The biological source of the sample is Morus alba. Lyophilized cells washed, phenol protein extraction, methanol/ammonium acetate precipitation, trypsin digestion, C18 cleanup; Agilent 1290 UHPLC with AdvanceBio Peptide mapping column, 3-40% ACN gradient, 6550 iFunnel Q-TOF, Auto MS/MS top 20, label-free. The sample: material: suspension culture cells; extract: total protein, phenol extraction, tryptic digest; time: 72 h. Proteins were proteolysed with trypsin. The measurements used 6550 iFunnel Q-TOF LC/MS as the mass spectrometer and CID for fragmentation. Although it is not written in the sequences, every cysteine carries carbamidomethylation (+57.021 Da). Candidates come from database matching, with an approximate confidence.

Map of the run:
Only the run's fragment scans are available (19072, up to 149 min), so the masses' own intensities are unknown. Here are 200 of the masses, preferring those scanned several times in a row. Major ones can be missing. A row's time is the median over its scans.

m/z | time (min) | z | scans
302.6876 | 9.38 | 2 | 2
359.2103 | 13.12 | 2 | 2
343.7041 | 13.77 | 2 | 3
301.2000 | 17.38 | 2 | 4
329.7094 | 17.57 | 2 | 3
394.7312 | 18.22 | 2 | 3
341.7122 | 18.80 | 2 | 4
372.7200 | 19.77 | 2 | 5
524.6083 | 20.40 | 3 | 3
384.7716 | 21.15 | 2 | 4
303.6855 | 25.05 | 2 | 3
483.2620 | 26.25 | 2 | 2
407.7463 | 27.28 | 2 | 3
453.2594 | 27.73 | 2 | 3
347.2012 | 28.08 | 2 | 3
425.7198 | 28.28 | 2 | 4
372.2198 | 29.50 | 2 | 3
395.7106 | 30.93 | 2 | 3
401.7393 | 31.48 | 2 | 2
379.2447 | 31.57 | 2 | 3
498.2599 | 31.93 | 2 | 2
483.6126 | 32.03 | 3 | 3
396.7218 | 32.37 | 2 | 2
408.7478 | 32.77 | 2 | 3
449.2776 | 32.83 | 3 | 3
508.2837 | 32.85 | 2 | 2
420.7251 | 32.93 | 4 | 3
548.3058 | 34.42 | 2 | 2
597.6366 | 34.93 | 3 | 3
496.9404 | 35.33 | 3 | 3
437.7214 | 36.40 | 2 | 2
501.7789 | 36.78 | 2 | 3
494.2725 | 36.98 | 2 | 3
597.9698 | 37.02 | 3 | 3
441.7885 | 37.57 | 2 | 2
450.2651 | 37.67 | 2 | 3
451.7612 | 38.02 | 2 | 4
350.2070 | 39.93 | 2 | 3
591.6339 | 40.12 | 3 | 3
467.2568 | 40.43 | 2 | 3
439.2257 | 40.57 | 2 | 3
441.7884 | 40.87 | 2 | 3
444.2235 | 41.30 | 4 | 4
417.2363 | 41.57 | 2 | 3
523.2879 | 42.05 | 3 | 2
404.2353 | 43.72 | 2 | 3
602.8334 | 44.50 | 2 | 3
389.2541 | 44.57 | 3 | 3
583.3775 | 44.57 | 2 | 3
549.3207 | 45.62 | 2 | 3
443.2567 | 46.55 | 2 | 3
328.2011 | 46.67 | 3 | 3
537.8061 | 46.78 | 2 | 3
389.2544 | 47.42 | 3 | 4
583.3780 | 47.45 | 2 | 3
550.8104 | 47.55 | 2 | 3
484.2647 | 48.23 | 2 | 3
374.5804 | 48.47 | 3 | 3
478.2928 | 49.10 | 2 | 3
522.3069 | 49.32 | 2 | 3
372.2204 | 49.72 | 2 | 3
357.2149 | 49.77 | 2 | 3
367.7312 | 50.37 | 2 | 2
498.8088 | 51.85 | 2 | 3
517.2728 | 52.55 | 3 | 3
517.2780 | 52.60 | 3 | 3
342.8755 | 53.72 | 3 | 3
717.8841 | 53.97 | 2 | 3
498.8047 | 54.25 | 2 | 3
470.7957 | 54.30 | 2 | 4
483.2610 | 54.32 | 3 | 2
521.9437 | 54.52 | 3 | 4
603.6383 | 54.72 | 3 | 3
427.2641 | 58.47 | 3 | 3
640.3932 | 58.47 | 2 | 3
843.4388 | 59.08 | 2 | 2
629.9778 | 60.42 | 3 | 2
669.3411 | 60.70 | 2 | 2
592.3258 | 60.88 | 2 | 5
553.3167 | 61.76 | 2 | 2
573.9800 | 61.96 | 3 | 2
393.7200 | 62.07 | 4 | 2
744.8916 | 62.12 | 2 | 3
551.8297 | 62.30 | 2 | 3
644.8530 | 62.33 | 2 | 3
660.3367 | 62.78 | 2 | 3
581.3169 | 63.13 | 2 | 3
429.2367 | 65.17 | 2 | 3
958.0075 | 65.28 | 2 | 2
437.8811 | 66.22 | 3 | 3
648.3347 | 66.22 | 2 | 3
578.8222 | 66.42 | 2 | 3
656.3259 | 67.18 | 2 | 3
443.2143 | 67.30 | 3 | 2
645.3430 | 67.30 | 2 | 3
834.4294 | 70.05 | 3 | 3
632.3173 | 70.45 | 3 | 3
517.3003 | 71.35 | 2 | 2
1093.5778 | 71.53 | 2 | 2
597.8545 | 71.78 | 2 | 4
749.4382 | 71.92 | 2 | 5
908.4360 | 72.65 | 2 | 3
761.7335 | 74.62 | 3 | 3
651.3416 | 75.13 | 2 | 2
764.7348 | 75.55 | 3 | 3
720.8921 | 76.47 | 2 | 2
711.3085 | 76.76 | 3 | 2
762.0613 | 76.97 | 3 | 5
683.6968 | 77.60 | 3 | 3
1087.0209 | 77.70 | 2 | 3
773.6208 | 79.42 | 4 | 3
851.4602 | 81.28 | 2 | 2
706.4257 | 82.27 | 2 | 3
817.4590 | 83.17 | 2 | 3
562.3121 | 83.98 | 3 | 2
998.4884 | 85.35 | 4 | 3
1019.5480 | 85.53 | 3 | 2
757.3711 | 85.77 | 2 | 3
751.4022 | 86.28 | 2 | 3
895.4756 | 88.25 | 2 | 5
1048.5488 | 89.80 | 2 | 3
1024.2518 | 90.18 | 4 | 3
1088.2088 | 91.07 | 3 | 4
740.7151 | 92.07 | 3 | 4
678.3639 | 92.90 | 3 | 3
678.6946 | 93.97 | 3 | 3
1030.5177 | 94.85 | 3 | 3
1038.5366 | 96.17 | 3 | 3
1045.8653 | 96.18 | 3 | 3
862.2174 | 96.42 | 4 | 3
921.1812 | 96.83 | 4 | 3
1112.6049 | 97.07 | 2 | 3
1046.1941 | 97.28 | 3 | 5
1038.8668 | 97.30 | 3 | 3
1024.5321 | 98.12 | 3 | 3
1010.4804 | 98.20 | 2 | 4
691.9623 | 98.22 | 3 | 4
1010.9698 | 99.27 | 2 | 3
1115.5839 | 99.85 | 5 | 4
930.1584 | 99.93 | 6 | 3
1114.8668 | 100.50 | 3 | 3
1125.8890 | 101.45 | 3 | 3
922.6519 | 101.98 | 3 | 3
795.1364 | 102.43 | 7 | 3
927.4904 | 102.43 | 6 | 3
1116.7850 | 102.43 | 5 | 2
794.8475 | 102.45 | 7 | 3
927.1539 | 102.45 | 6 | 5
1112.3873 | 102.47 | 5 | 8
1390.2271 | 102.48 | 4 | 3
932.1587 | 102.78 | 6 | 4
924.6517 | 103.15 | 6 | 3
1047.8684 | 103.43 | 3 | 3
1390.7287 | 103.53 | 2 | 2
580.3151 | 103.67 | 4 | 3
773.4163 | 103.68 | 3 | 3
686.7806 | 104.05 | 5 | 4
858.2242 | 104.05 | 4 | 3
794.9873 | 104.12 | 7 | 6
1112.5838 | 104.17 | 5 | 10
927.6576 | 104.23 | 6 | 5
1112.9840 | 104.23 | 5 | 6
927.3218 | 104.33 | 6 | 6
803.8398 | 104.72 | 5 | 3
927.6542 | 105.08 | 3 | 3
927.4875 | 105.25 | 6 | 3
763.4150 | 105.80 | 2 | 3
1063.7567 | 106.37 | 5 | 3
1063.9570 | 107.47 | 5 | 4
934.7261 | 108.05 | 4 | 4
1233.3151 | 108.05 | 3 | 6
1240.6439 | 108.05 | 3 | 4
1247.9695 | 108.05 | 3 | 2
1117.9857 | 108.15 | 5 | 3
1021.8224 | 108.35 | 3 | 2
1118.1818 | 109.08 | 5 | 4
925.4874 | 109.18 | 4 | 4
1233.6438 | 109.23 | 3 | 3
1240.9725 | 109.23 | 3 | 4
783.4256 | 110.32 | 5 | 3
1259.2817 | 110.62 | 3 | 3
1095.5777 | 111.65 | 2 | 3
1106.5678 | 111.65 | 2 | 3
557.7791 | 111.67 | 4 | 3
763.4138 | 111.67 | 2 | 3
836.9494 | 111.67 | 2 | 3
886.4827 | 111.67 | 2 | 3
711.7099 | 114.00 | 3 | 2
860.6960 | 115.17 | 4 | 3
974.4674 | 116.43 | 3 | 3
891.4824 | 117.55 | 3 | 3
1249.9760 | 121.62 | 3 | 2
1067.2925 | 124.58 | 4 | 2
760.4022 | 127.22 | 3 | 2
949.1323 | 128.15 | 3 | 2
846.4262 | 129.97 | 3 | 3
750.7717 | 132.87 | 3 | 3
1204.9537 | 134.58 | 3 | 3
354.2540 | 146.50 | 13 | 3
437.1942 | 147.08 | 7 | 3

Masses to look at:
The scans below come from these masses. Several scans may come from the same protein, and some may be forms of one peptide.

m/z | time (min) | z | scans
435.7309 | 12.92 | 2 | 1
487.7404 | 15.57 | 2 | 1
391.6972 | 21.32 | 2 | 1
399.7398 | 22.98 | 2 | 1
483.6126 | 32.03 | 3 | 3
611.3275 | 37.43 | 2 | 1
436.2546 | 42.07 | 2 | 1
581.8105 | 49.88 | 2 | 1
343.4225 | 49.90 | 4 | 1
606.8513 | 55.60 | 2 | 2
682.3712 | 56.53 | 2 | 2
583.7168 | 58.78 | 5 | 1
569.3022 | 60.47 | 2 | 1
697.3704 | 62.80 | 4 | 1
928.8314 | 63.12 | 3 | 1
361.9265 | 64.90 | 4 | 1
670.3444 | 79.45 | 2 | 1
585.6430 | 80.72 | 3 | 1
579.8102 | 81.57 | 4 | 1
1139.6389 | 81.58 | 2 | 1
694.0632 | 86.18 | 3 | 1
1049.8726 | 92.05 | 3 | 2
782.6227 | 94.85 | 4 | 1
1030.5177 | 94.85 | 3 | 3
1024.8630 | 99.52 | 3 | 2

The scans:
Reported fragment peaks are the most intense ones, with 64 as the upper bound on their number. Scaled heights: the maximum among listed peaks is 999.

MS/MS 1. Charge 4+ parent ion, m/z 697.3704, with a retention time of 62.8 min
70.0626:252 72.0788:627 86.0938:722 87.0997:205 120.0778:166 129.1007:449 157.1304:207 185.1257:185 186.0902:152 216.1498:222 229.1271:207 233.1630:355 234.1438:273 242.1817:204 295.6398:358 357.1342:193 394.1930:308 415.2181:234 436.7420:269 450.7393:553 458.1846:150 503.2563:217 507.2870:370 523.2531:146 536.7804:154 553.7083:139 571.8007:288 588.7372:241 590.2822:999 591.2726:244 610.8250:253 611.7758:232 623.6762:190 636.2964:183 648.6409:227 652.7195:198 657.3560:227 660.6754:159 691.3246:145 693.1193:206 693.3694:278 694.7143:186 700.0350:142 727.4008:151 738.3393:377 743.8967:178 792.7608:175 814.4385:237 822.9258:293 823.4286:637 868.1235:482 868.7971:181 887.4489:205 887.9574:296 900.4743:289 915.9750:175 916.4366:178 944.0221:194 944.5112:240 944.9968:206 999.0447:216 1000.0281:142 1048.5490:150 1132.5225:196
Annotation: {"immonium P": 70.0626, "immonium V": 72.0788, "immonium L/I": 86.0938, "y1-H2O": 129.1007, "b2": 185.1257, "y2": 234.1438, "y6²⁺": 295.6398, "b7²⁺": 394.1930, "b8²⁺": 450.7393, "b9²⁺": 507.2870, "b10²⁺": 571.8007, "y6": 590.2822, "y7": 691.3246, "parent-NH3⁴⁺": 693.1193, "parent-NH3⁴⁺ iso1": 693.3694, "y14²⁺": 743.8967, "y16²⁺": 822.9258, "y24³⁺": 868.1235, "y17²⁺": 887.4489, "y17²⁺ iso1": 887.9574, "b8": 900.4743, "b18²⁺": 999.0447, "b19²⁺": 1048.5490, "y11": 1132.5225}
Rank 1: ALNDHHVLLEGTLLKPNMVTPGSDSK
Assignment confidence: 90%
Protein: a variant or close relative of Fructose-bisphosphate aldolase (L484_013807, W9R450, Morus notabilis)

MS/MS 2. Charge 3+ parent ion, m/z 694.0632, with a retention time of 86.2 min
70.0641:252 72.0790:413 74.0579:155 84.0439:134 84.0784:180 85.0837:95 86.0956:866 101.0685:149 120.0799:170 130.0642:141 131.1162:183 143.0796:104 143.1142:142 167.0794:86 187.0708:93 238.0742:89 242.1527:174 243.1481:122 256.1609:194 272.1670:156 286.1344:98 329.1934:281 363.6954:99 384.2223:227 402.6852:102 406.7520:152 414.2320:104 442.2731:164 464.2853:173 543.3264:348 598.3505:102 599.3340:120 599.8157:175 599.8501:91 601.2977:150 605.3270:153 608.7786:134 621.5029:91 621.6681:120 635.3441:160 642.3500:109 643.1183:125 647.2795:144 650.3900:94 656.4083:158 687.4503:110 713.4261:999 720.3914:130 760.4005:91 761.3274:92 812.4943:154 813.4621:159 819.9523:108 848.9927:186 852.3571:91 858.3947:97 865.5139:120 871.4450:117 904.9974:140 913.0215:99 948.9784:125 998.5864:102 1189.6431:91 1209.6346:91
Annotation: {"immonium P": 70.0641, "immonium V": 72.0790, "immonium Q-NH3": 84.0439, "immonium L/I": 86.0956, "b2": 143.0796, "DA internal": 187.0708, "b3": 256.1609, "y2": 272.1670, "y3": 329.1934, "b4": 384.2223, "y8²⁺": 406.7520, "GIDK internal": 414.2320, "y4": 442.2731, "y5": 543.3264, "b12²⁺": 599.3340, "y6": 656.4083, "y7": 713.4261, "y8": 812.4943, "y16²⁺": 813.4621, "b17²⁺": 819.9523, "y17²⁺": 848.9927, "y9-H2O": 865.5139, "b19²⁺": 904.9974, "y18²⁺": 913.0215}
Rank 1: AALQAGIDKLTDAVGLTLGPR
Assignment confidence: 99%
Protein: RuBisCO large subunit-binding protein subunit alpha (L484_007494, W9SAI5, Morus notabilis)

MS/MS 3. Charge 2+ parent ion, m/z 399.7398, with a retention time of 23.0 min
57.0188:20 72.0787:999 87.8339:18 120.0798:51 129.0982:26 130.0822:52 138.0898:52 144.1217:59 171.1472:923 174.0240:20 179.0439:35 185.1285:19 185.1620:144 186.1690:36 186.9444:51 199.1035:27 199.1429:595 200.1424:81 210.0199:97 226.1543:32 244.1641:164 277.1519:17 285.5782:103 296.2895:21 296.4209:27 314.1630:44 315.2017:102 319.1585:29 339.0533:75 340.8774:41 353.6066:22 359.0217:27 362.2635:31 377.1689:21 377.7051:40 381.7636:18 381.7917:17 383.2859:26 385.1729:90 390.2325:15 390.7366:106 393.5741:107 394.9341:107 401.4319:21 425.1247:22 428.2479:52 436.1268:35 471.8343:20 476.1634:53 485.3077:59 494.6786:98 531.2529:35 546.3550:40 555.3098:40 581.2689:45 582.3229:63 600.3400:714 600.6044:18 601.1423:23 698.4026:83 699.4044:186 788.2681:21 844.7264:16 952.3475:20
Annotation: {"immonium V": 72.0787, "a2": 171.1472, "LA internal": 185.1285, "b2": 199.1429, "y2-H2O": 226.1543, "y2": 244.1641, "y3": 315.2017, "parent-H2O²⁺": 390.7366, "y5": 485.3077, "b6": 555.3098, "y6-H2O": 582.3229, "y6": 600.3400, "y7": 699.4044}
Rank 1: VVDGLAPK
Assignment confidence: 98%
Protein: Succinate--CoA ligase [ADP-forming] subunit beta, mitochondrial (L484_005931, W9R0G6, Morus notabilis)

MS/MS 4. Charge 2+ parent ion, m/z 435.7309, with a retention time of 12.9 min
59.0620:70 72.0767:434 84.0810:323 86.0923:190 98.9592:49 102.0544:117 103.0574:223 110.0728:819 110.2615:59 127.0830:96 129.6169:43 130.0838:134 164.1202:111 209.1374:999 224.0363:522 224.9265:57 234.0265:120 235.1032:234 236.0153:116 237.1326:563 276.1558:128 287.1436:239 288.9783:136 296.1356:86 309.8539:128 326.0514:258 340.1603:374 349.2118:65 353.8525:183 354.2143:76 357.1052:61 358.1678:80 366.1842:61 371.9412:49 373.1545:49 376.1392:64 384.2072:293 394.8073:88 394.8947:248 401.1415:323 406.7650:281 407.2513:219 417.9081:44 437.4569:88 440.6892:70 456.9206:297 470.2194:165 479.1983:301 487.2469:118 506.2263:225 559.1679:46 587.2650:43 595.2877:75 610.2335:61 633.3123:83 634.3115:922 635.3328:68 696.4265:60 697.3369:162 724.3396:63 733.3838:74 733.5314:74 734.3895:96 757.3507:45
Annotation: {"immonium K-NH3": 84.0810, "immonium E": 102.0544, "immonium H": 110.0728, "y1-NH3": 130.0838, "a2": 209.1374, "b2": 237.1326, "y2": 276.1558, "b3-H2O": 366.1842, "b3": 384.2072, "y4-NH3": 470.2194, "y4": 487.2469, "b5": 595.2877, "y5": 634.3115, "b6": 724.3396, "y6": 733.3838}
Rank 1: HVFPNEK
Assignment confidence: 90%
Protein: Succinate--CoA ligase [ADP-forming] subunit beta, mitochondrial (L484_005931, W9R0G6, Morus notabilis)

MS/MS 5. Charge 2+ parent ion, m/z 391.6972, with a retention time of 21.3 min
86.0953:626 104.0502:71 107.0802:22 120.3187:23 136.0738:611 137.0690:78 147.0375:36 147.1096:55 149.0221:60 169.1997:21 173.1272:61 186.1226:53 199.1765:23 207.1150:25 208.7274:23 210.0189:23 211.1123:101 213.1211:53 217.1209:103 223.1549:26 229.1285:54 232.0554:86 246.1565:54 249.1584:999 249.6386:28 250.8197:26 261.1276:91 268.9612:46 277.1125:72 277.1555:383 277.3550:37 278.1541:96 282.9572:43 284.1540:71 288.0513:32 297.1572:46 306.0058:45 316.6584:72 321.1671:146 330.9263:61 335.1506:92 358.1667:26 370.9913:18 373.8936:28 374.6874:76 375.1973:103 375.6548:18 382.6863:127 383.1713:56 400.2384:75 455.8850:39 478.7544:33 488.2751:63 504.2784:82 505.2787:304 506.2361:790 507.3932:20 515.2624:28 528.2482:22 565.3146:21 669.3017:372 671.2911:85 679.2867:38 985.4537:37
Annotation: no ion series assigned
Rank 1: no reliable match

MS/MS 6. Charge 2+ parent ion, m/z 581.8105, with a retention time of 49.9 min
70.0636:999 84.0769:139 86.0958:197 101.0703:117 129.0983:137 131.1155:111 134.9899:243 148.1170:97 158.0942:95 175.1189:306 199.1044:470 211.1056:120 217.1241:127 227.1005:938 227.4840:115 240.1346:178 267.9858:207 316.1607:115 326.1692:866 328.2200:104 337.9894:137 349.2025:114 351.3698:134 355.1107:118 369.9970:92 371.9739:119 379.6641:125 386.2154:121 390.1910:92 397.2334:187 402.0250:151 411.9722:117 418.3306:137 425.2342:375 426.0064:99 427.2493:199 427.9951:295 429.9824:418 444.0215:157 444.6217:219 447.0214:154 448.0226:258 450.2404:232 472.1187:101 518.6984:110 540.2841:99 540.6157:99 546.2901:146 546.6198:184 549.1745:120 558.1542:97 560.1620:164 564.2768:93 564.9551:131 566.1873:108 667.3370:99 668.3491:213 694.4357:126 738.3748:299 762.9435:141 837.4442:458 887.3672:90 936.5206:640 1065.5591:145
Annotation: {"immonium P": 70.0636, "y1-NH3": 158.0942, "y1": 175.1189, "a2": 199.1044, "b2": 227.1005, "b3": 326.1692, "b4": 425.2342, "y5": 667.3370, "y6": 738.3748, "y7": 837.4442, "y8": 936.5206, "y9": 1065.5591}
Rank 1: PEVVAEYTVR
Assignment confidence: 99%
Protein: a variant or close relative of Fructose-bisphosphate aldolase (L484_013807, W9R450, Morus notabilis)

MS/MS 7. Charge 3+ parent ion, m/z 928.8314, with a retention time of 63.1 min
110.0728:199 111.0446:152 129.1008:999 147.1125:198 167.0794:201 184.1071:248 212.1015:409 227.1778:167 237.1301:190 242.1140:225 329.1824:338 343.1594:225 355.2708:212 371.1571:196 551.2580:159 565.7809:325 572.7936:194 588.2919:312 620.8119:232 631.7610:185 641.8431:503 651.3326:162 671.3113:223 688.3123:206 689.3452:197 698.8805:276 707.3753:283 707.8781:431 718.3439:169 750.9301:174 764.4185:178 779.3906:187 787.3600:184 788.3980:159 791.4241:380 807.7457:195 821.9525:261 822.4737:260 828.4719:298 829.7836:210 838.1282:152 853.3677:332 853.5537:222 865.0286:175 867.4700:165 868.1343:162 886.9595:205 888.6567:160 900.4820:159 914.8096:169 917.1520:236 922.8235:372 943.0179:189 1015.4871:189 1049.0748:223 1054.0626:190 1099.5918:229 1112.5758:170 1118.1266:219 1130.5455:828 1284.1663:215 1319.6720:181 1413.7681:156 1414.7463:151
Annotation: {"immonium H": 110.0728, "y1-H2O": 129.1008, "y1": 147.1125, "PGS internal": 242.1140, "y3-H2O": 329.1824, "LND internal": 343.1594, "LLK internal": 355.2708, "PGSE internal": 371.1571, "b5": 551.2580, "y11²⁺": 565.7809, "y6": 588.2919, "y12-H2O²⁺": 620.8119, "b12-H2O²⁺": 641.8431, "b6": 688.3123, "y7": 689.3452, "b13²⁺": 707.3753, "b13²⁺ iso1": 707.8781, "y16²⁺": 821.9525, "b8": 900.4820, "parent-H2O³⁺": 922.8235, "y18²⁺": 943.0179, "y10-H2O": 1015.4871, "y20²⁺": 1049.0748, "y11": 1130.5455, "b24²⁺": 1284.1663, "b25²⁺": 1319.6720, "b13": 1413.7681}
Rank 1: ALNDHHVLLEGTLLKPNMVTPGSEAK
Assignment confidence: 90%
Protein: Fructose-bisphosphate aldolase (L484_013807, W9R450, Morus notabilis)

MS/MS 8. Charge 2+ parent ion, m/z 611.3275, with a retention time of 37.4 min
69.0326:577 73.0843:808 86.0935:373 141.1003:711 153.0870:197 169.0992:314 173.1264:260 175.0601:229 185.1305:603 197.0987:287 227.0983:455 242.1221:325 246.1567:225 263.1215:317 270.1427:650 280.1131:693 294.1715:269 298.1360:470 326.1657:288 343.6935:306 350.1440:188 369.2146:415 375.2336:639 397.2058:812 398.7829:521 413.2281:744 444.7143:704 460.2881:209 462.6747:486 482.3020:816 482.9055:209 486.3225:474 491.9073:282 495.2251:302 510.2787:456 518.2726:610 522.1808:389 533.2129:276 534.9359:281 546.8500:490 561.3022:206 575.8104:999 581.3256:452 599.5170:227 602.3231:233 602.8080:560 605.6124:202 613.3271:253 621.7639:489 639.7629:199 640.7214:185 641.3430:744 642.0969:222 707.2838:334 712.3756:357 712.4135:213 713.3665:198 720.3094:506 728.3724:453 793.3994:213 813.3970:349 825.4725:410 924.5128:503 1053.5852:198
Annotation: {"immonium L/I": 86.0935, "a2": 141.1003, "b2": 169.0992, "a3": 270.1427, "b3": 298.1360, "a4": 369.2146, "y3": 375.2336, "b4": 397.2058, "y7²⁺": 413.2281, "y9-H2O²⁺": 518.2726, "y10²⁺": 575.8104, "b6": 581.3256, "parent-H2O²⁺": 602.3231, "parent-NH3²⁺": 602.8080, "y5": 641.3430, "y6": 712.3756, "y7": 825.4725, "y8": 924.5128, "y9": 1053.5852}
Rank 1: APEVIAEHTVR
Assignment confidence: 90%
Protein: Fructose-bisphosphate aldolase (L484_013807, W9R450, Morus notabilis)

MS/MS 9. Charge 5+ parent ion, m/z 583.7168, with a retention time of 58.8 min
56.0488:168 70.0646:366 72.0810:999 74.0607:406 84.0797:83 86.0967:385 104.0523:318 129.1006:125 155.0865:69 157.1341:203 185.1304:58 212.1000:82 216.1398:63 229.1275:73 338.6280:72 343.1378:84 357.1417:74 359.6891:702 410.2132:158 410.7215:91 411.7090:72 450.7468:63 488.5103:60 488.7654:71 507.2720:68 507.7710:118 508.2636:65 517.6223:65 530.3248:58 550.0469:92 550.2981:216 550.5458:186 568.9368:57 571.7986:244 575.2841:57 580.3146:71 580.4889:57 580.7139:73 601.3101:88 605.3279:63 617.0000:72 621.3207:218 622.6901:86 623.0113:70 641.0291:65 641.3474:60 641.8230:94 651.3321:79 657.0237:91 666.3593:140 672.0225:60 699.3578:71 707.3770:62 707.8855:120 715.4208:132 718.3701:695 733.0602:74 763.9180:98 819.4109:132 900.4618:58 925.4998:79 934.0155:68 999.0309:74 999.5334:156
Compared with scan 1, this peptide measures about 128.10 Da heavier. Recurring here: scan 1's b2, b8, b8²⁺, b10²⁺ and b18²⁺. Moved by the same mass, divided by the ion's charge: scan 1's y6 to 718.3701 (y7 here), y6²⁺ to 359.6891 (y7²⁺ here), y7 to 819.4109 (y8 here).
Annotation: {"immonium P": 70.0646, "immonium V": 72.0810, "y1²⁺": 74.0607, "immonium K-NH3": 84.0797, "immonium L/I": 86.0967, "immonium M": 104.0523, "y1-H2O": 129.1006, "a2": 157.1341, "b2": 185.1304, "PGSD internal": 357.1417, "y7²⁺": 359.6891, "y8²⁺": 410.2132, "b8²⁺": 450.7468, "b9²⁺": 507.2720, "b10²⁺": 571.7986, "parent-NH3⁵⁺": 580.3146, "y6": 621.3207, "b17³⁺": 622.6901, "b12-H2O²⁺": 641.8230, "b18³⁺": 666.3593, "b13²⁺": 707.3770, "y7": 718.3701, "b20³⁺": 733.0602, "b14²⁺": 763.9180, "y8": 819.4109, "b8": 900.4618, "b18²⁺": 999.0309, "y19-NH3²⁺": 999.5334}
Rank 1: ALNDHHVLLEGTLLKPNMVTPGSDSKK
Assignment confidence: 90%
Protein: a variant or close relative of Fructose-bisphosphate aldolase (L484_013807, W9R450, Morus notabilis)

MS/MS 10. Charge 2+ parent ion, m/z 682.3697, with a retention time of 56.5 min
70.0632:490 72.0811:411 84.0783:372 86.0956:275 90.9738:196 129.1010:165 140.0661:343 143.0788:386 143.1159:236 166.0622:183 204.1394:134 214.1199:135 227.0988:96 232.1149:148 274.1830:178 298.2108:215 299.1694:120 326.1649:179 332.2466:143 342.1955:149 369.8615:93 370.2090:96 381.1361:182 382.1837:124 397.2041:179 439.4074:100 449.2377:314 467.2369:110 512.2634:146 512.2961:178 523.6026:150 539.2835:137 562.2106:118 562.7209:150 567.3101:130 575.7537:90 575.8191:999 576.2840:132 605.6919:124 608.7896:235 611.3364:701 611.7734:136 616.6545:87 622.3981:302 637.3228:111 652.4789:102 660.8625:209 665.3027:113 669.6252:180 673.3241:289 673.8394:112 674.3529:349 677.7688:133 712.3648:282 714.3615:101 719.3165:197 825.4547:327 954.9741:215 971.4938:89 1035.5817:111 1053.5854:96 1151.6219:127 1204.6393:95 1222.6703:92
Compared with scan 8, the neutral mass is about 142.08 Da heavier. The peaks in common include that scan's y6, y7, y9 and y10²⁺. Moved by the same mass: that scan's b4 to 539.2835 (b5 here).
Annotation: {"immonium P": 70.0632, "immonium V": 72.0811, "immonium L/I": 86.0956, "b1": 143.0788, "b2": 214.1199, "y2": 274.1830, "y4": 512.2961, "b5": 539.2835, "y10-NH3²⁺": 567.3101, "y10²⁺": 575.8191, "y11²⁺": 611.3364, "y6": 712.3648, "y7": 825.4547, "b9-H2O": 971.4938, "y9": 1053.5854, "y11-NH3": 1204.6393}
Rank 1: [+43.0058]-VAPEVIAEHTVR
Assignment confidence: 85%
Other contenders: other (15%)
Protein: Fructose-bisphosphate aldolase (L484_013807, W9R450, Morus notabilis)

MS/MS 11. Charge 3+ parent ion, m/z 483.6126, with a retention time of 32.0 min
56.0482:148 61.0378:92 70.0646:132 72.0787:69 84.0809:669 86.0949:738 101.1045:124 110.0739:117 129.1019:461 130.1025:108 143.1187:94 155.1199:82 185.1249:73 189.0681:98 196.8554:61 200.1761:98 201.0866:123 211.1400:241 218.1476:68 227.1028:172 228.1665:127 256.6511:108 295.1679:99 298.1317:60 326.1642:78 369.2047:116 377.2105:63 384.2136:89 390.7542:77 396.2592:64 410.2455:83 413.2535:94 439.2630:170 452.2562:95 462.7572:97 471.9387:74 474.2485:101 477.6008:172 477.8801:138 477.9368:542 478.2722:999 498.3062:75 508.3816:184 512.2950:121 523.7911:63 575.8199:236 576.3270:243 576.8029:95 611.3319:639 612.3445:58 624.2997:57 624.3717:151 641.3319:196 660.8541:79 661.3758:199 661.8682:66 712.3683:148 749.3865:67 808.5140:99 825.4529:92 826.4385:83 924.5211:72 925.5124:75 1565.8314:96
Compared with scan 8, the neutral mass is about 227.18 Da heavier. Recurring here: that scan's y5, y6, y8 and y10²⁺. Shifted by that mass: that scan's b4 to 624.3717 (b6 here).
Annotation: {"immonium P": 70.0646, "immonium V": 72.0787, "immonium K-NH3": 84.0809, "immonium L/I": 86.0949, "immonium H": 110.0739, "a2": 200.1761, "AE internal": 201.0866, "b2-NH3": 211.1400, "PE internal": 227.1028, "b2": 228.1665, "y4²⁺": 256.6511, "y10³⁺": 384.2136, "b4": 396.2592, "parent-H2O³⁺": 477.6008, "parent-NH3³⁺": 477.9368, "y4": 512.2950, "y10²⁺": 575.8199, "y10²⁺ iso1": 576.3270, "y11²⁺": 611.3319, "y5-NH3": 624.2997, "b6": 624.3717, "y5": 641.3319, "y12²⁺": 660.8541, "y6": 712.3683, "y7": 825.4529, "y8": 924.5211}
Rank 1: KVAPEVIAEHTVR
Assignment confidence: 99%
Protein: Fructose-bisphosphate aldolase (L484_013807, W9R450, Morus notabilis)

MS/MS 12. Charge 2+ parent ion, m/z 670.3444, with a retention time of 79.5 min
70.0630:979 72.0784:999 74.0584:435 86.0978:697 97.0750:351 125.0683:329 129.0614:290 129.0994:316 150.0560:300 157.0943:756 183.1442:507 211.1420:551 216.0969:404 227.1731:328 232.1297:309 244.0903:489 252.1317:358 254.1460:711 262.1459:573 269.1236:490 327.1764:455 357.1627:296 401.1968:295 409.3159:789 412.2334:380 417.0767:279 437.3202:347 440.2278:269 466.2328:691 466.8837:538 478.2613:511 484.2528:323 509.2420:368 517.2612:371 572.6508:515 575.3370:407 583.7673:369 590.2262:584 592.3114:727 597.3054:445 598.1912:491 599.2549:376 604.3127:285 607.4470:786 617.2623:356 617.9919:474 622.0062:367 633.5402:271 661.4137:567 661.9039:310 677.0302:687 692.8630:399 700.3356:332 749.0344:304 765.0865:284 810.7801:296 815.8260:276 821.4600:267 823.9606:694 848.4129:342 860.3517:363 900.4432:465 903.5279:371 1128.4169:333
Annotation: {"immonium P": 70.0630, "a1": 129.0994, "b2": 254.1460, "a3": 412.2334, "b3": 440.2278, "y4": 466.2328, "b4-H2O": 509.2420, "y6": 700.3356, "y8": 900.4432}
Rank 1: K[+27.9949]PWSLSFSFGR
Assignment confidence: 85%
Other contenders: other (15%)
Protein: Fructose-bisphosphate aldolase (L484_013807, W9R450, Morus notabilis)

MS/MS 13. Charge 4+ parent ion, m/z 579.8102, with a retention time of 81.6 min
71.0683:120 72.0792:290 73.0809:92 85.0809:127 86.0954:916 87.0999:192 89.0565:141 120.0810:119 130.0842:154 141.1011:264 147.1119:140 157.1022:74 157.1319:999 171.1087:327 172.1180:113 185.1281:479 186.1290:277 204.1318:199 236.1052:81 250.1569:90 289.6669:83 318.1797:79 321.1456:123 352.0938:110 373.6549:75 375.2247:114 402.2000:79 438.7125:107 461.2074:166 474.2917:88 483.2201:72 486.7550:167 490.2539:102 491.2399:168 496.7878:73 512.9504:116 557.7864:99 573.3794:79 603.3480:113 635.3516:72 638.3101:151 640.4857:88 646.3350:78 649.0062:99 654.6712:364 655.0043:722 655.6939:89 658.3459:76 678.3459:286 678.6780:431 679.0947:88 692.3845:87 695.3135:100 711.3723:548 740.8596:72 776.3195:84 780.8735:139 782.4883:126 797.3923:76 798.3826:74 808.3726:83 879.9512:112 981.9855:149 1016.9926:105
Annotation: {"immonium V": 72.0792, "immonium L/I": 86.0954, "immonium L/I iso1": 87.0999, "y1-NH3": 130.0842, "y1": 147.1119, "a2": 157.1319, "b2": 185.1281, "y3": 375.2247, "y4": 474.2917, "y14²⁺": 740.8596, "y7": 797.3923}
Rank 1: ALVAPASLIAQNAGIEGEVVVEK plus a potassium ion in place of a proton (+37.956 Da), site not determined
Assignment confidence: 30%
Other contenders: other (70%)
Protein: RuBisCO large subunit-binding protein subunit alpha (L484_007494, W9SAI5, Morus notabilis), if the peptide is right

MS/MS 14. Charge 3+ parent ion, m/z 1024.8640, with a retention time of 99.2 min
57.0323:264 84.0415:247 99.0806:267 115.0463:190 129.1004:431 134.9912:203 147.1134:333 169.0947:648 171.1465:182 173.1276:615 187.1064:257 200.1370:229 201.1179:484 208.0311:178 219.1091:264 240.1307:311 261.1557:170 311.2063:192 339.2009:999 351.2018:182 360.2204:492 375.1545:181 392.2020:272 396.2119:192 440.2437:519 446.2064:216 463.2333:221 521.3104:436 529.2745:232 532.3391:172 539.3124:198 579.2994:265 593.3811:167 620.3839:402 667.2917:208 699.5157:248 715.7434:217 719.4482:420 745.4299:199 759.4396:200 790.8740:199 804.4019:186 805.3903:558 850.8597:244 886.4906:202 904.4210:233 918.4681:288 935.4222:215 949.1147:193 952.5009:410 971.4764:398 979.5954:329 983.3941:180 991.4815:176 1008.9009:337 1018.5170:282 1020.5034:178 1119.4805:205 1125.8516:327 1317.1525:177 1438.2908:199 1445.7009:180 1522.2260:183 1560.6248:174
Annotation: {"y1": 147.1134, "a2": 173.1276, "y2": 261.1557, "VPAA internal": 339.2009, "b4-H2O": 351.2018, "y3": 392.2020, "b5": 440.2437, "y4-NH3": 446.2064, "y4": 463.2333, "b6-H2O": 521.3104, "b6": 539.3124, "y7": 805.3903, "y8": 918.4681, "y25²⁺": 1317.1525}
Rank 1: TVPAAVPAIVFLSGGQSEEEATLNLN[+0.9840]AMNK
Assignment confidence: 30%
Other contenders: TVPAAVPAIVFLSGGQSEEEATLNLNAMNK selected as M+1 (30%); TVPAAVPAIVFLSGGQSEEEATLN[+0.9840]LNAMNK (25%); other (15%)
Protein: Fructose-bisphosphate aldolase (L484_013807, W9R450, Morus notabilis)

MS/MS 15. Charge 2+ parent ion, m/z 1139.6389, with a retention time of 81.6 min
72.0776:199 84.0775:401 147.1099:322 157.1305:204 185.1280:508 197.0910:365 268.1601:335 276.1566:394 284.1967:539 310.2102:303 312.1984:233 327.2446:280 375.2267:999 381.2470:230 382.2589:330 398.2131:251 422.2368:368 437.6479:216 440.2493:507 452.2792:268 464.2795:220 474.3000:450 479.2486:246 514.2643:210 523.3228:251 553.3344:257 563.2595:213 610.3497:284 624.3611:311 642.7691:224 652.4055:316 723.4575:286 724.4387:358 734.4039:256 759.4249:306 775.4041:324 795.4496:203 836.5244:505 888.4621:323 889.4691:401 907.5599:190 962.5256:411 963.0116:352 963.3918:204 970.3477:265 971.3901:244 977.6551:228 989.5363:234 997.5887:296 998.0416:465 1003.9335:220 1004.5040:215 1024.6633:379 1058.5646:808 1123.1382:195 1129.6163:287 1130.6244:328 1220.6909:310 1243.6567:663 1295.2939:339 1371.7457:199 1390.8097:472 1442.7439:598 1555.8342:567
Annotation: {"y1": 147.1099, "a2": 157.1305, "b2": 185.1280, "y2": 276.1566, "b3": 284.1967, "y3": 375.2267, "LVAP internal": 381.2470, "b5": 452.2792, "y4": 474.3000, "b6": 523.3228, "PASLIA internal": 553.3344, "b7": 610.3497, "y7": 759.4249, "b9": 836.5244, "y8": 888.4621, "b10": 907.5599, "y19²⁺": 962.5256, "y20-NH3²⁺": 989.5363, "y20²⁺": 998.0416, "y10": 1058.5646, "y11": 1129.6163, "parent-H2O²⁺": 1130.6244, "b13": 1220.6909, "y12": 1243.6567, "b15": 1390.8097, "y14": 1442.7439, "y15": 1555.8342}
Rank 1: ALVAPASLIAQNAGIEGEVVVEK
Assignment confidence: 99%
Protein: RuBisCO large subunit-binding protein subunit alpha (L484_007494, W9SAI5, Morus notabilis)

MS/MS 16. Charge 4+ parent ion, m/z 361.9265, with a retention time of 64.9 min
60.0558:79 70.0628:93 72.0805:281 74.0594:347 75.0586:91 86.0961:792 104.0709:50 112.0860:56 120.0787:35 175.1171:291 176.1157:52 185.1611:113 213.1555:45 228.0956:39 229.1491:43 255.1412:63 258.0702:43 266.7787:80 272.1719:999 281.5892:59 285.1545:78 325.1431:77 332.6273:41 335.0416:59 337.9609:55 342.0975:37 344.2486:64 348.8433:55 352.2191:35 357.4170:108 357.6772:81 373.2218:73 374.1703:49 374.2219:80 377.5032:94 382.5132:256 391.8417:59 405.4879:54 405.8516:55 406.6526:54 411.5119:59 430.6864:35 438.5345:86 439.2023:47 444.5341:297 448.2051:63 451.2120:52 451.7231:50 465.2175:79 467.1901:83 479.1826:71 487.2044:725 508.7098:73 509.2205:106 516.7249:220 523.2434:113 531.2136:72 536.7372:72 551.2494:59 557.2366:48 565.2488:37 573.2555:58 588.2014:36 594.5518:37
Annotation: {"immonium P": 70.0628, "immonium V": 72.0805, "immonium T": 74.0594, "immonium L/I": 86.0961, "immonium R-NH3": 112.0860, "y1": 175.1171, "y2-NH3": 255.1412, "y2": 272.1719, "parent-H2O⁴⁺": 357.4170, "y3": 373.2218, "y9²⁺": 551.2494}
Rank 1: IVMELYADVTPR with a calcium ion in place of two protons (+37.947 Da) (unlocalised)
Assignment confidence: 40%
Other contenders: other (60%)
Protein: Peptidyl-prolyl cis-trans isomerase (L484_016063, W9RZB7, Morus notabilis), if the peptide is right

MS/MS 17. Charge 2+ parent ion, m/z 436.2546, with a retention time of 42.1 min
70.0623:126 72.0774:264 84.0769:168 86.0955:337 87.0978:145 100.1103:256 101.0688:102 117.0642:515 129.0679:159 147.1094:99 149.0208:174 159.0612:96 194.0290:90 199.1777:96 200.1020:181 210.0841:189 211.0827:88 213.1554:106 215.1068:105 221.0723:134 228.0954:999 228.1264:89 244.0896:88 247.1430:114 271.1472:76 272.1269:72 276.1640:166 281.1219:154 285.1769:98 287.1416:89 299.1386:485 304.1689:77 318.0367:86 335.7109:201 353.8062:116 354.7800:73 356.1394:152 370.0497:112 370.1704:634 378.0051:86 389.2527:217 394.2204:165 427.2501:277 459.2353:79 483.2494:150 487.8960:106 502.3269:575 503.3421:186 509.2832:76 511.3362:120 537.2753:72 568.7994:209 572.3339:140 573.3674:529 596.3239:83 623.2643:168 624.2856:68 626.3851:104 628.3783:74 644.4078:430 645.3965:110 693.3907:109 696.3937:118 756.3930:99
Annotation: {"immonium L/I": 86.0955, "immonium Q": 101.0688, "a2": 200.1020, "b2-H2O": 210.0841, "b2": 228.0954, "y2": 276.1640, "b3-H2O": 281.1219, "b3": 299.1386, "b4": 370.1704, "y3": 389.2527, "parent-H2O²⁺": 427.2501, "b5": 483.2494, "y4": 502.3269, "y5": 573.3674, "b6": 596.3239, "y6-H2O": 626.3851, "y6": 644.4078}
Rank 1: [+27.9949]-AQAALLTR
Assignment confidence: 90%
Protein: Fructose-bisphosphate aldolase (L484_013807, W9R450, Morus notabilis)

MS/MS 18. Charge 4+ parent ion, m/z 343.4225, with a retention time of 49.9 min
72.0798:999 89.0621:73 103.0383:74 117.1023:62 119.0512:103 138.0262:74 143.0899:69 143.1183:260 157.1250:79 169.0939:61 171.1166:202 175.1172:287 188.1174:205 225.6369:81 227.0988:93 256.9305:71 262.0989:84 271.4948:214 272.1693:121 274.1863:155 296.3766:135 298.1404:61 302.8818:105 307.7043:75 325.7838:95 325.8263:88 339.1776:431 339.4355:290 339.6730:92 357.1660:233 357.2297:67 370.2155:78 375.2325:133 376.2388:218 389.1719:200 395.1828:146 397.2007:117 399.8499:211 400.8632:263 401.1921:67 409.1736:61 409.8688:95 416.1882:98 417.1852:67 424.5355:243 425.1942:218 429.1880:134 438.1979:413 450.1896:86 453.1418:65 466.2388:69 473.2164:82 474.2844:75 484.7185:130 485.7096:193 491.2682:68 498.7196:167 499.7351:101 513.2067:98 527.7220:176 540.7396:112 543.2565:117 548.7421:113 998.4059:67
Annotation: {"immonium V": 72.0798, "a2": 143.1183, "y1": 175.1172, "y3²⁺": 188.1174, "y2": 274.1863, "y3-H2O": 357.2297, "y3": 375.2325, "b4": 397.2007, "y7-H2O²⁺": 429.1880, "y7²⁺": 438.1979, "y9-H2O²⁺": 543.2565}
Rank 1: VAPEVVAEYTVR with a calcium ion in place of two protons (+37.947 Da) (unlocalised)
Assignment confidence: 40%
Other contenders: other (60%)
Protein: a variant or close relative of Fructose-bisphosphate aldolase (L484_013807, W9R450, Morus notabilis), if the peptide is right

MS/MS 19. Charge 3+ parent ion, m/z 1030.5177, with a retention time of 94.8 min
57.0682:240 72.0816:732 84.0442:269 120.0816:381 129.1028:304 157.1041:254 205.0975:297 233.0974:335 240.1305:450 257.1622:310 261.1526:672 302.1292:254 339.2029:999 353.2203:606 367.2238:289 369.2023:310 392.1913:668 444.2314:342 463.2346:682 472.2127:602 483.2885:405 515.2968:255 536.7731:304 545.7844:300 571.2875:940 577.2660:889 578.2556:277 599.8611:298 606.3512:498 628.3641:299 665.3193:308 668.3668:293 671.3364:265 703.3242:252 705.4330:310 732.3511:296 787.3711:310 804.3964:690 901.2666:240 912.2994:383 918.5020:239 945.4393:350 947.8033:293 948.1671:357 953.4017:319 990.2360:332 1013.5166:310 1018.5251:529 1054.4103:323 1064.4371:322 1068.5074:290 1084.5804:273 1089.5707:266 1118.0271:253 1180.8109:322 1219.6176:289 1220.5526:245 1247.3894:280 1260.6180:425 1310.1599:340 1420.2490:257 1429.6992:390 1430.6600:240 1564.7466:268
Annotation: {"immonium V": 72.0816, "immonium E-H2O": 84.0442, "immonium F": 120.0816, "y1-H2O": 129.1028, "a2": 205.0975, "b2": 233.0974, "PAA internal": 240.1305, "y2": 261.1526, "PAAV internal": 339.2029, "y3": 392.1913, "y4": 463.2346, "b5": 472.2127, "y10-NH3²⁺": 536.7731, "b6": 571.2875, "y5": 577.2660, "y12-H2O²⁺": 665.3193, "y7-NH3": 787.3711, "y7": 804.3964, "y9": 1018.5251, "y20-NH3²⁺": 1068.5074, "b11": 1084.5804, "y10": 1089.5707, "y21-NH3²⁺": 1118.0271}
Rank 1: TMPAAVPAVVFLSGGQSEEEATLNLNAMNK
Assignment confidence: 90%
Protein: a variant or close relative of Fructose-bisphosphate aldolase (L484_013807, W9R450, Morus notabilis)

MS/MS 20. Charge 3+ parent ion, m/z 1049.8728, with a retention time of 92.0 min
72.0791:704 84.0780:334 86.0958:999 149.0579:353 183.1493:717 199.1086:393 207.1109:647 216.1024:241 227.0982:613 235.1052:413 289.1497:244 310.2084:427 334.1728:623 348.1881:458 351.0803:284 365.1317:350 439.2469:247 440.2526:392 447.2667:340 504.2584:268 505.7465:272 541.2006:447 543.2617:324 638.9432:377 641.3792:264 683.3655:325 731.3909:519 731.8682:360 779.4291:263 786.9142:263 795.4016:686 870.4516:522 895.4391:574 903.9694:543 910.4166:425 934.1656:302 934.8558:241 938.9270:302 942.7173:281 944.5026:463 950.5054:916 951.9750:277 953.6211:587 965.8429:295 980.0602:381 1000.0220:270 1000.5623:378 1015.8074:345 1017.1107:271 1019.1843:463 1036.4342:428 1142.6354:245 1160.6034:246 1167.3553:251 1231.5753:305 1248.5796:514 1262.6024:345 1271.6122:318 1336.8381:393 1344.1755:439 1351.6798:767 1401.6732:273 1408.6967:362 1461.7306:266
Annotation: {"immonium V": 72.0791, "immonium L/I": 86.0958, "a2": 207.1109, "b2": 235.1052, "LVP internal": 310.2084, "b3": 334.1728, "PIVE internal": 439.2469, "b4": 447.2667, "y4": 504.2584, "y13²⁺": 731.3909, "y14-H2O²⁺": 786.9142, "y7": 795.4016, "y8": 910.4166, "y17²⁺": 950.5054, "y18²⁺": 1000.0220, "b9": 1036.4342, "b11-NH3": 1231.5753, "b11": 1248.5796, "y13": 1461.7306}
Rank 1: YAVICQEN[+0.9840]GLVPIVEPEILVDGPHDIEK
Assignment confidence: 60%
Other contenders: YAVICQ[+0.9840]ENGLVPIVEPEILVDGPHDIEK (20%); YAVICQENGLVPIVEPEILVDGPHDIEK selected as M+1 (10%)
Protein: Fructose-bisphosphate aldolase (L484_013807, W9R450, Morus notabilis)

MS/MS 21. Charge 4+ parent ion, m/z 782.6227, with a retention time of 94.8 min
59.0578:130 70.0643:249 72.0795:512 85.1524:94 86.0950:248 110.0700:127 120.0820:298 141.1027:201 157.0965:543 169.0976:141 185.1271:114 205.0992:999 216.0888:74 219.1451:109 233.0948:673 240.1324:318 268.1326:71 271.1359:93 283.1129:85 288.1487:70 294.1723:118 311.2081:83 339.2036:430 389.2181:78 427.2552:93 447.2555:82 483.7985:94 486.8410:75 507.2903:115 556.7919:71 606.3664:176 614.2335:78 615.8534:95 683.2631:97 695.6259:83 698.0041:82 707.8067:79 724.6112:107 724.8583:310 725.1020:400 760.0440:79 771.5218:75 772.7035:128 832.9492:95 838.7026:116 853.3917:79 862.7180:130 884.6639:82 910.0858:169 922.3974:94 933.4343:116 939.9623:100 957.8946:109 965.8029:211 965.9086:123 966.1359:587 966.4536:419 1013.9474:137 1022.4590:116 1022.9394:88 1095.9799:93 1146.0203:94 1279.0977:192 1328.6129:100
Annotation: no ion series assigned
Rank 1: no confident match

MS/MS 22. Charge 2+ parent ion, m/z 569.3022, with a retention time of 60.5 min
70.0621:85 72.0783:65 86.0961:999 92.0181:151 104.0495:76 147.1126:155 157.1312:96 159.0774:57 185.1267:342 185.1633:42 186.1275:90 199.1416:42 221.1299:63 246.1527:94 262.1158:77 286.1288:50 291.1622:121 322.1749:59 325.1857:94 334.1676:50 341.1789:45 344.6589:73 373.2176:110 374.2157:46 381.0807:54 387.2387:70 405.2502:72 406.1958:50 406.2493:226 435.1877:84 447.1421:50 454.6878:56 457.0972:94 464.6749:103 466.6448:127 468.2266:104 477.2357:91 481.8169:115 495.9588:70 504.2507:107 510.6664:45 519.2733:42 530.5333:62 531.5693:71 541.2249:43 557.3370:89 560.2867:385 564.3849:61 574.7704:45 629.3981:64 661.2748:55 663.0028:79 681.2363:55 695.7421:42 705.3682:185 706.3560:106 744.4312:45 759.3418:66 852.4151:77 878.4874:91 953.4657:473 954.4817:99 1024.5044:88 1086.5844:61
Annotation: {"immonium L/I": 86.0961, "y1": 147.1126, "a2": 157.1312, "b2": 185.1267, "y3": 291.1622, "y4": 406.1958, "y8-H2O²⁺": 468.2266, "y8²⁺": 477.2357, "y9-NH3²⁺": 504.2507, "y5": 519.2733, "parent-H2O²⁺": 560.2867, "y7": 852.4151, "y8": 953.4657, "y9": 1024.5044}
Rank 1: IATFWIDSGK
Assignment confidence: 99%
Protein: monodehydroascorbate reductase (NADH) (L484_024220, W9QH91, Morus notabilis)

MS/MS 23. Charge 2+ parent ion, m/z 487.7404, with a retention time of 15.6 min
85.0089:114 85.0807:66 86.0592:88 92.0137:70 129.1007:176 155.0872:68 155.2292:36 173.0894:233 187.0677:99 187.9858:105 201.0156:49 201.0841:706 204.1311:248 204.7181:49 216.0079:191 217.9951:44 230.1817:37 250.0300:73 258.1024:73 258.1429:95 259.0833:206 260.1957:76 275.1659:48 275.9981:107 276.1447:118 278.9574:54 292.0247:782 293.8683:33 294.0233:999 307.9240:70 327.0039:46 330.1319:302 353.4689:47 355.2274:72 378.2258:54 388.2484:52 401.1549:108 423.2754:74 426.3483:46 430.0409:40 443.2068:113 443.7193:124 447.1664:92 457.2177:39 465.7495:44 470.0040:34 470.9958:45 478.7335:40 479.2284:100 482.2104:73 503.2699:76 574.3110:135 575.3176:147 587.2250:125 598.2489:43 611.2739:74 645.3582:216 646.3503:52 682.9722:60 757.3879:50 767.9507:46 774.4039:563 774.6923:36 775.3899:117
Annotation: {"y1-H2O": 129.1007, "a2": 173.0894, "b2": 201.0841, "y2": 204.1311, "AAD internal": 258.1024, "y3-NH3": 258.1429, "y3": 275.1659, "b3": 330.1319, "y4": 388.2484, "b4": 401.1549, "y9-H2O²⁺": 443.2068, "parent-H2O²⁺": 478.7335, "parent-NH3²⁺": 479.2284, "y5": 503.2699, "y6": 574.3110, "b6": 587.2250, "y7": 645.3582, "y8": 774.4039}
Rank 1: AEEAADIAGK
Assignment confidence: 90%
Protein: Succinate--CoA ligase [ADP-forming] subunit beta, mitochondrial (L484_005931, W9R0G6, Morus notabilis)

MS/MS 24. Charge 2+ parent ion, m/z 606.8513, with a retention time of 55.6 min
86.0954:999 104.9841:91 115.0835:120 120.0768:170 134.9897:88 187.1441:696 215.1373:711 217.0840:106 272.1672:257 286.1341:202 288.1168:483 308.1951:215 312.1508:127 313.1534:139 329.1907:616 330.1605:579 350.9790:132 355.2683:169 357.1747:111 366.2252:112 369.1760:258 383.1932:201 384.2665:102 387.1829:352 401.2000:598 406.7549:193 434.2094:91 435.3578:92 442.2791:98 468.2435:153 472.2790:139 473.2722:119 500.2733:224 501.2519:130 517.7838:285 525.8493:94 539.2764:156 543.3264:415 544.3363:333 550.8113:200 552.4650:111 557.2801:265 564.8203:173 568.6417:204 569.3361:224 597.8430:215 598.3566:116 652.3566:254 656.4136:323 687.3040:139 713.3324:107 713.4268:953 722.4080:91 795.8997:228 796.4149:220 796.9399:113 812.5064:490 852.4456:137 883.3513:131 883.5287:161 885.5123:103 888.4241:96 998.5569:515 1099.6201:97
Relative to scan 2, the neutral mass is about 867.48 Da lighter. Shared peaks include that scan's y2, y3, y4, y5, y6, y7, y8 and y8²⁺.
Annotation: {"immonium L/I": 86.0954, "a2": 187.1441, "b2": 215.1373, "y2": 272.1672, "TDA internal": 288.1168, "b3-H2O": 312.1508, "y3": 329.1907, "b3": 330.1605, "b4-H2O": 383.1932, "TDAV internal": 387.1829, "b4": 401.2000, "y8²⁺": 406.7549, "y4": 442.2791, "b5": 500.2733, "b6-H2O": 539.2764, "y5": 543.3264, "b6": 557.2801, "parent-H2O²⁺": 597.8430, "b7-H2O": 652.3566, "y6": 656.4136, "y7": 713.4268, "y8": 812.5064, "y9": 883.5287, "y10": 998.5569, "y11": 1099.6201}
Rank 1: LTDAVGLTLGPR
Assignment confidence: 99%
Protein: RuBisCO large subunit-binding protein subunit alpha (L484_007494, W9SAI5, Morus notabilis)

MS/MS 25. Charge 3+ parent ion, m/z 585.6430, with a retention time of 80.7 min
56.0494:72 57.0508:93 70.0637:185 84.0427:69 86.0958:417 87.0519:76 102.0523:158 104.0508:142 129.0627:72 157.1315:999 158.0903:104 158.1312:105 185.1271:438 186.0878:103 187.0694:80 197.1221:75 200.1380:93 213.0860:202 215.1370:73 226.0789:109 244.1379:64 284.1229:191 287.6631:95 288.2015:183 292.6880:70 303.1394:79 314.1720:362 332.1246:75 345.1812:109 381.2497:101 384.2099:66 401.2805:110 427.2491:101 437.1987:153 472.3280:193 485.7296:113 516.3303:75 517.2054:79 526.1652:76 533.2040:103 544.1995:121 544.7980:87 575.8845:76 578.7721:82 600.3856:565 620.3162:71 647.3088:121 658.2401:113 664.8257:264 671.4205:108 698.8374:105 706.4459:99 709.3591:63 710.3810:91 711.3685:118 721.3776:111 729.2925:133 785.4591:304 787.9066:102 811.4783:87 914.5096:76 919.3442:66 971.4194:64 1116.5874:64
Annotation: {"immonium P": 70.0637, "immonium L/I": 86.0958, "immonium M": 104.0508, "a2": 157.1315, "y1-NH3": 158.0903, "b2": 185.1271, "NA internal": 186.0878, "DA internal": 187.0694, "PD internal": 213.0860, "PDA internal": 284.1229, "y2": 288.2015, "b3": 314.1720, "y3": 401.2805, "b4": 427.2491, "y4": 472.3280, "y6": 600.3856, "y13²⁺": 664.8257, "y7": 671.4205, "b7": 710.3810, "y14²⁺": 721.3776, "y8": 785.4591, "y9": 914.5096, "y11": 1116.5874}
Rank 1: AIELPDAMENAGAALIR
Assignment confidence: 99%
Protein: RuBisCO large subunit-binding protein subunit alpha (L484_007494, W9SAI5, Morus notabilis)

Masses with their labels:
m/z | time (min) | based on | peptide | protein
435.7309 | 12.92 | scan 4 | HVFPNEK | Succinate--CoA ligase [ADP-forming] subunit beta, mitochondrial (W9R0G6)
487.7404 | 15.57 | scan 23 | AEEAADIAGK | Succinate--CoA ligase [ADP-forming] subunit beta, mitochondrial (W9R0G6)
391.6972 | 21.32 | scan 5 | not assigned | -
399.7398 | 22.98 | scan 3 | VVDGLAPK | Succinate--CoA ligase [ADP-forming] subunit beta, mitochondrial (W9R0G6)
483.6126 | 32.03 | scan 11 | KVAPEVIAEHTVR | Fructose-bisphosphate aldolase (W9R450)
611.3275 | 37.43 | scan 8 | APEVIAEHTVR | Fructose-bisphosphate aldolase (W9R450)
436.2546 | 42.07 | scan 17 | [+27.9949]-AQAALLTR | Fructose-bisphosphate aldolase (W9R450)
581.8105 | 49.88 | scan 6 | PEVVAEYTVR | a variant or close relative of Fructose-bisphosphate aldolase (W9R450)
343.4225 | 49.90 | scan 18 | VAPEVVAEYTVR, carrying a calcium ion in place of two protons (+37.947 Da) at an undetermined site (only a guess) | a variant or close relative of Fructose-bisphosphate aldolase (W9R450), if the peptide is right
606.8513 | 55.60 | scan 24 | LTDAVGLTLGPR | RuBisCO large subunit-binding protein subunit alpha (W9SAI5)
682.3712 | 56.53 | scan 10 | [+43.0058]-VAPEVIAEHTVR | Fructose-bisphosphate aldolase (W9R450)
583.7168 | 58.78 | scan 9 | ALNDHHVLLEGTLLKPNMVTPGSDSKK | a variant or close relative of Fructose-bisphosphate aldolase (W9R450)
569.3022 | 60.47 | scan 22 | IATFWIDSGK | monodehydroascorbate reductase (NADH) (W9QH91)
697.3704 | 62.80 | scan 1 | ALNDHHVLLEGTLLKPNMVTPGSDSK | a variant or close relative of Fructose-bisphosphate aldolase (W9R450)
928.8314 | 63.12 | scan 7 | ALNDHHVLLEGTLLKPNMVTPGSEAK | Fructose-bisphosphate aldolase (W9R450)
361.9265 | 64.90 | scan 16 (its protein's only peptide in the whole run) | IVMELYADVTPR plus a calcium ion in place of two protons (+37.947 Da), site not determined (only a guess) | Peptidyl-prolyl cis-trans isomerase (W9RZB7), if the peptide is right (rests on one peptide)
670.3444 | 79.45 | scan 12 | K[+27.9949]PWSLSFSFGR | Fructose-bisphosphate aldolase (W9R450)
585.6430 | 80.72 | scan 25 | AIELPDAMENAGAALIR | RuBisCO large subunit-binding protein subunit alpha (W9SAI5)
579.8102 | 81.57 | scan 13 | ALVAPASLIAQNAGIEGEVVVEK + a potassium ion in place of a proton (+37.956 Da) (site open) (only a guess) | RuBisCO large subunit-binding protein subunit alpha (W9SAI5), if the peptide is right
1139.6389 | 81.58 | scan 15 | ALVAPASLIAQNAGIEGEVVVEK | RuBisCO large subunit-binding protein subunit alpha (W9SAI5)
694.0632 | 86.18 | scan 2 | AALQAGIDKLTDAVGLTLGPR | RuBisCO large subunit-binding protein subunit alpha (W9SAI5)
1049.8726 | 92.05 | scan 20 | YAVICQEN[+0.9840]GLVPIVEPEILVDGPHDIEK (modification uncertain) | Fructose-bisphosphate aldolase (W9R450)
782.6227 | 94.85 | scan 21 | not assigned | -
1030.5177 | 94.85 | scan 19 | TMPAAVPAVVFLSGGQSEEEATLNLNAMNK | a variant or close relative of Fructose-bisphosphate aldolase (W9R450)
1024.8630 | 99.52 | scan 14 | TVPAAVPAIVFLSGGQSEEEATLNLN[+0.9840]AMNK (modification uncertain) | Fructose-bisphosphate aldolase (W9R450)

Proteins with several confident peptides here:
- Scans 1, 6, 7, 8, 9, 10, 11, 12, 14, 17, 19 and 20: 12 peptides of Fructose-bisphosphate aldolase (L484_013807, W9R450, Morus notabilis) or of its close relatives. Scan 18 may belong here too.
- Scans 2, 15, 24 and 25: 4 peptides of RuBisCO large subunit-binding protein subunit alpha (L484_007494, W9SAI5, Morus notabilis). These scans cover residues 58-78, 102-118 and 491-513 of its 585 residues. Scan 13 may belong here too.
- Scans 3, 4 and 23: 3 peptides of Succinate--CoA ligase [ADP-forming] subunit beta, mitochondrial (L484_005931, W9R0G6, Morus notabilis). These scans cover residues 64-70, 101-110 and 198-205 of its 422 residues.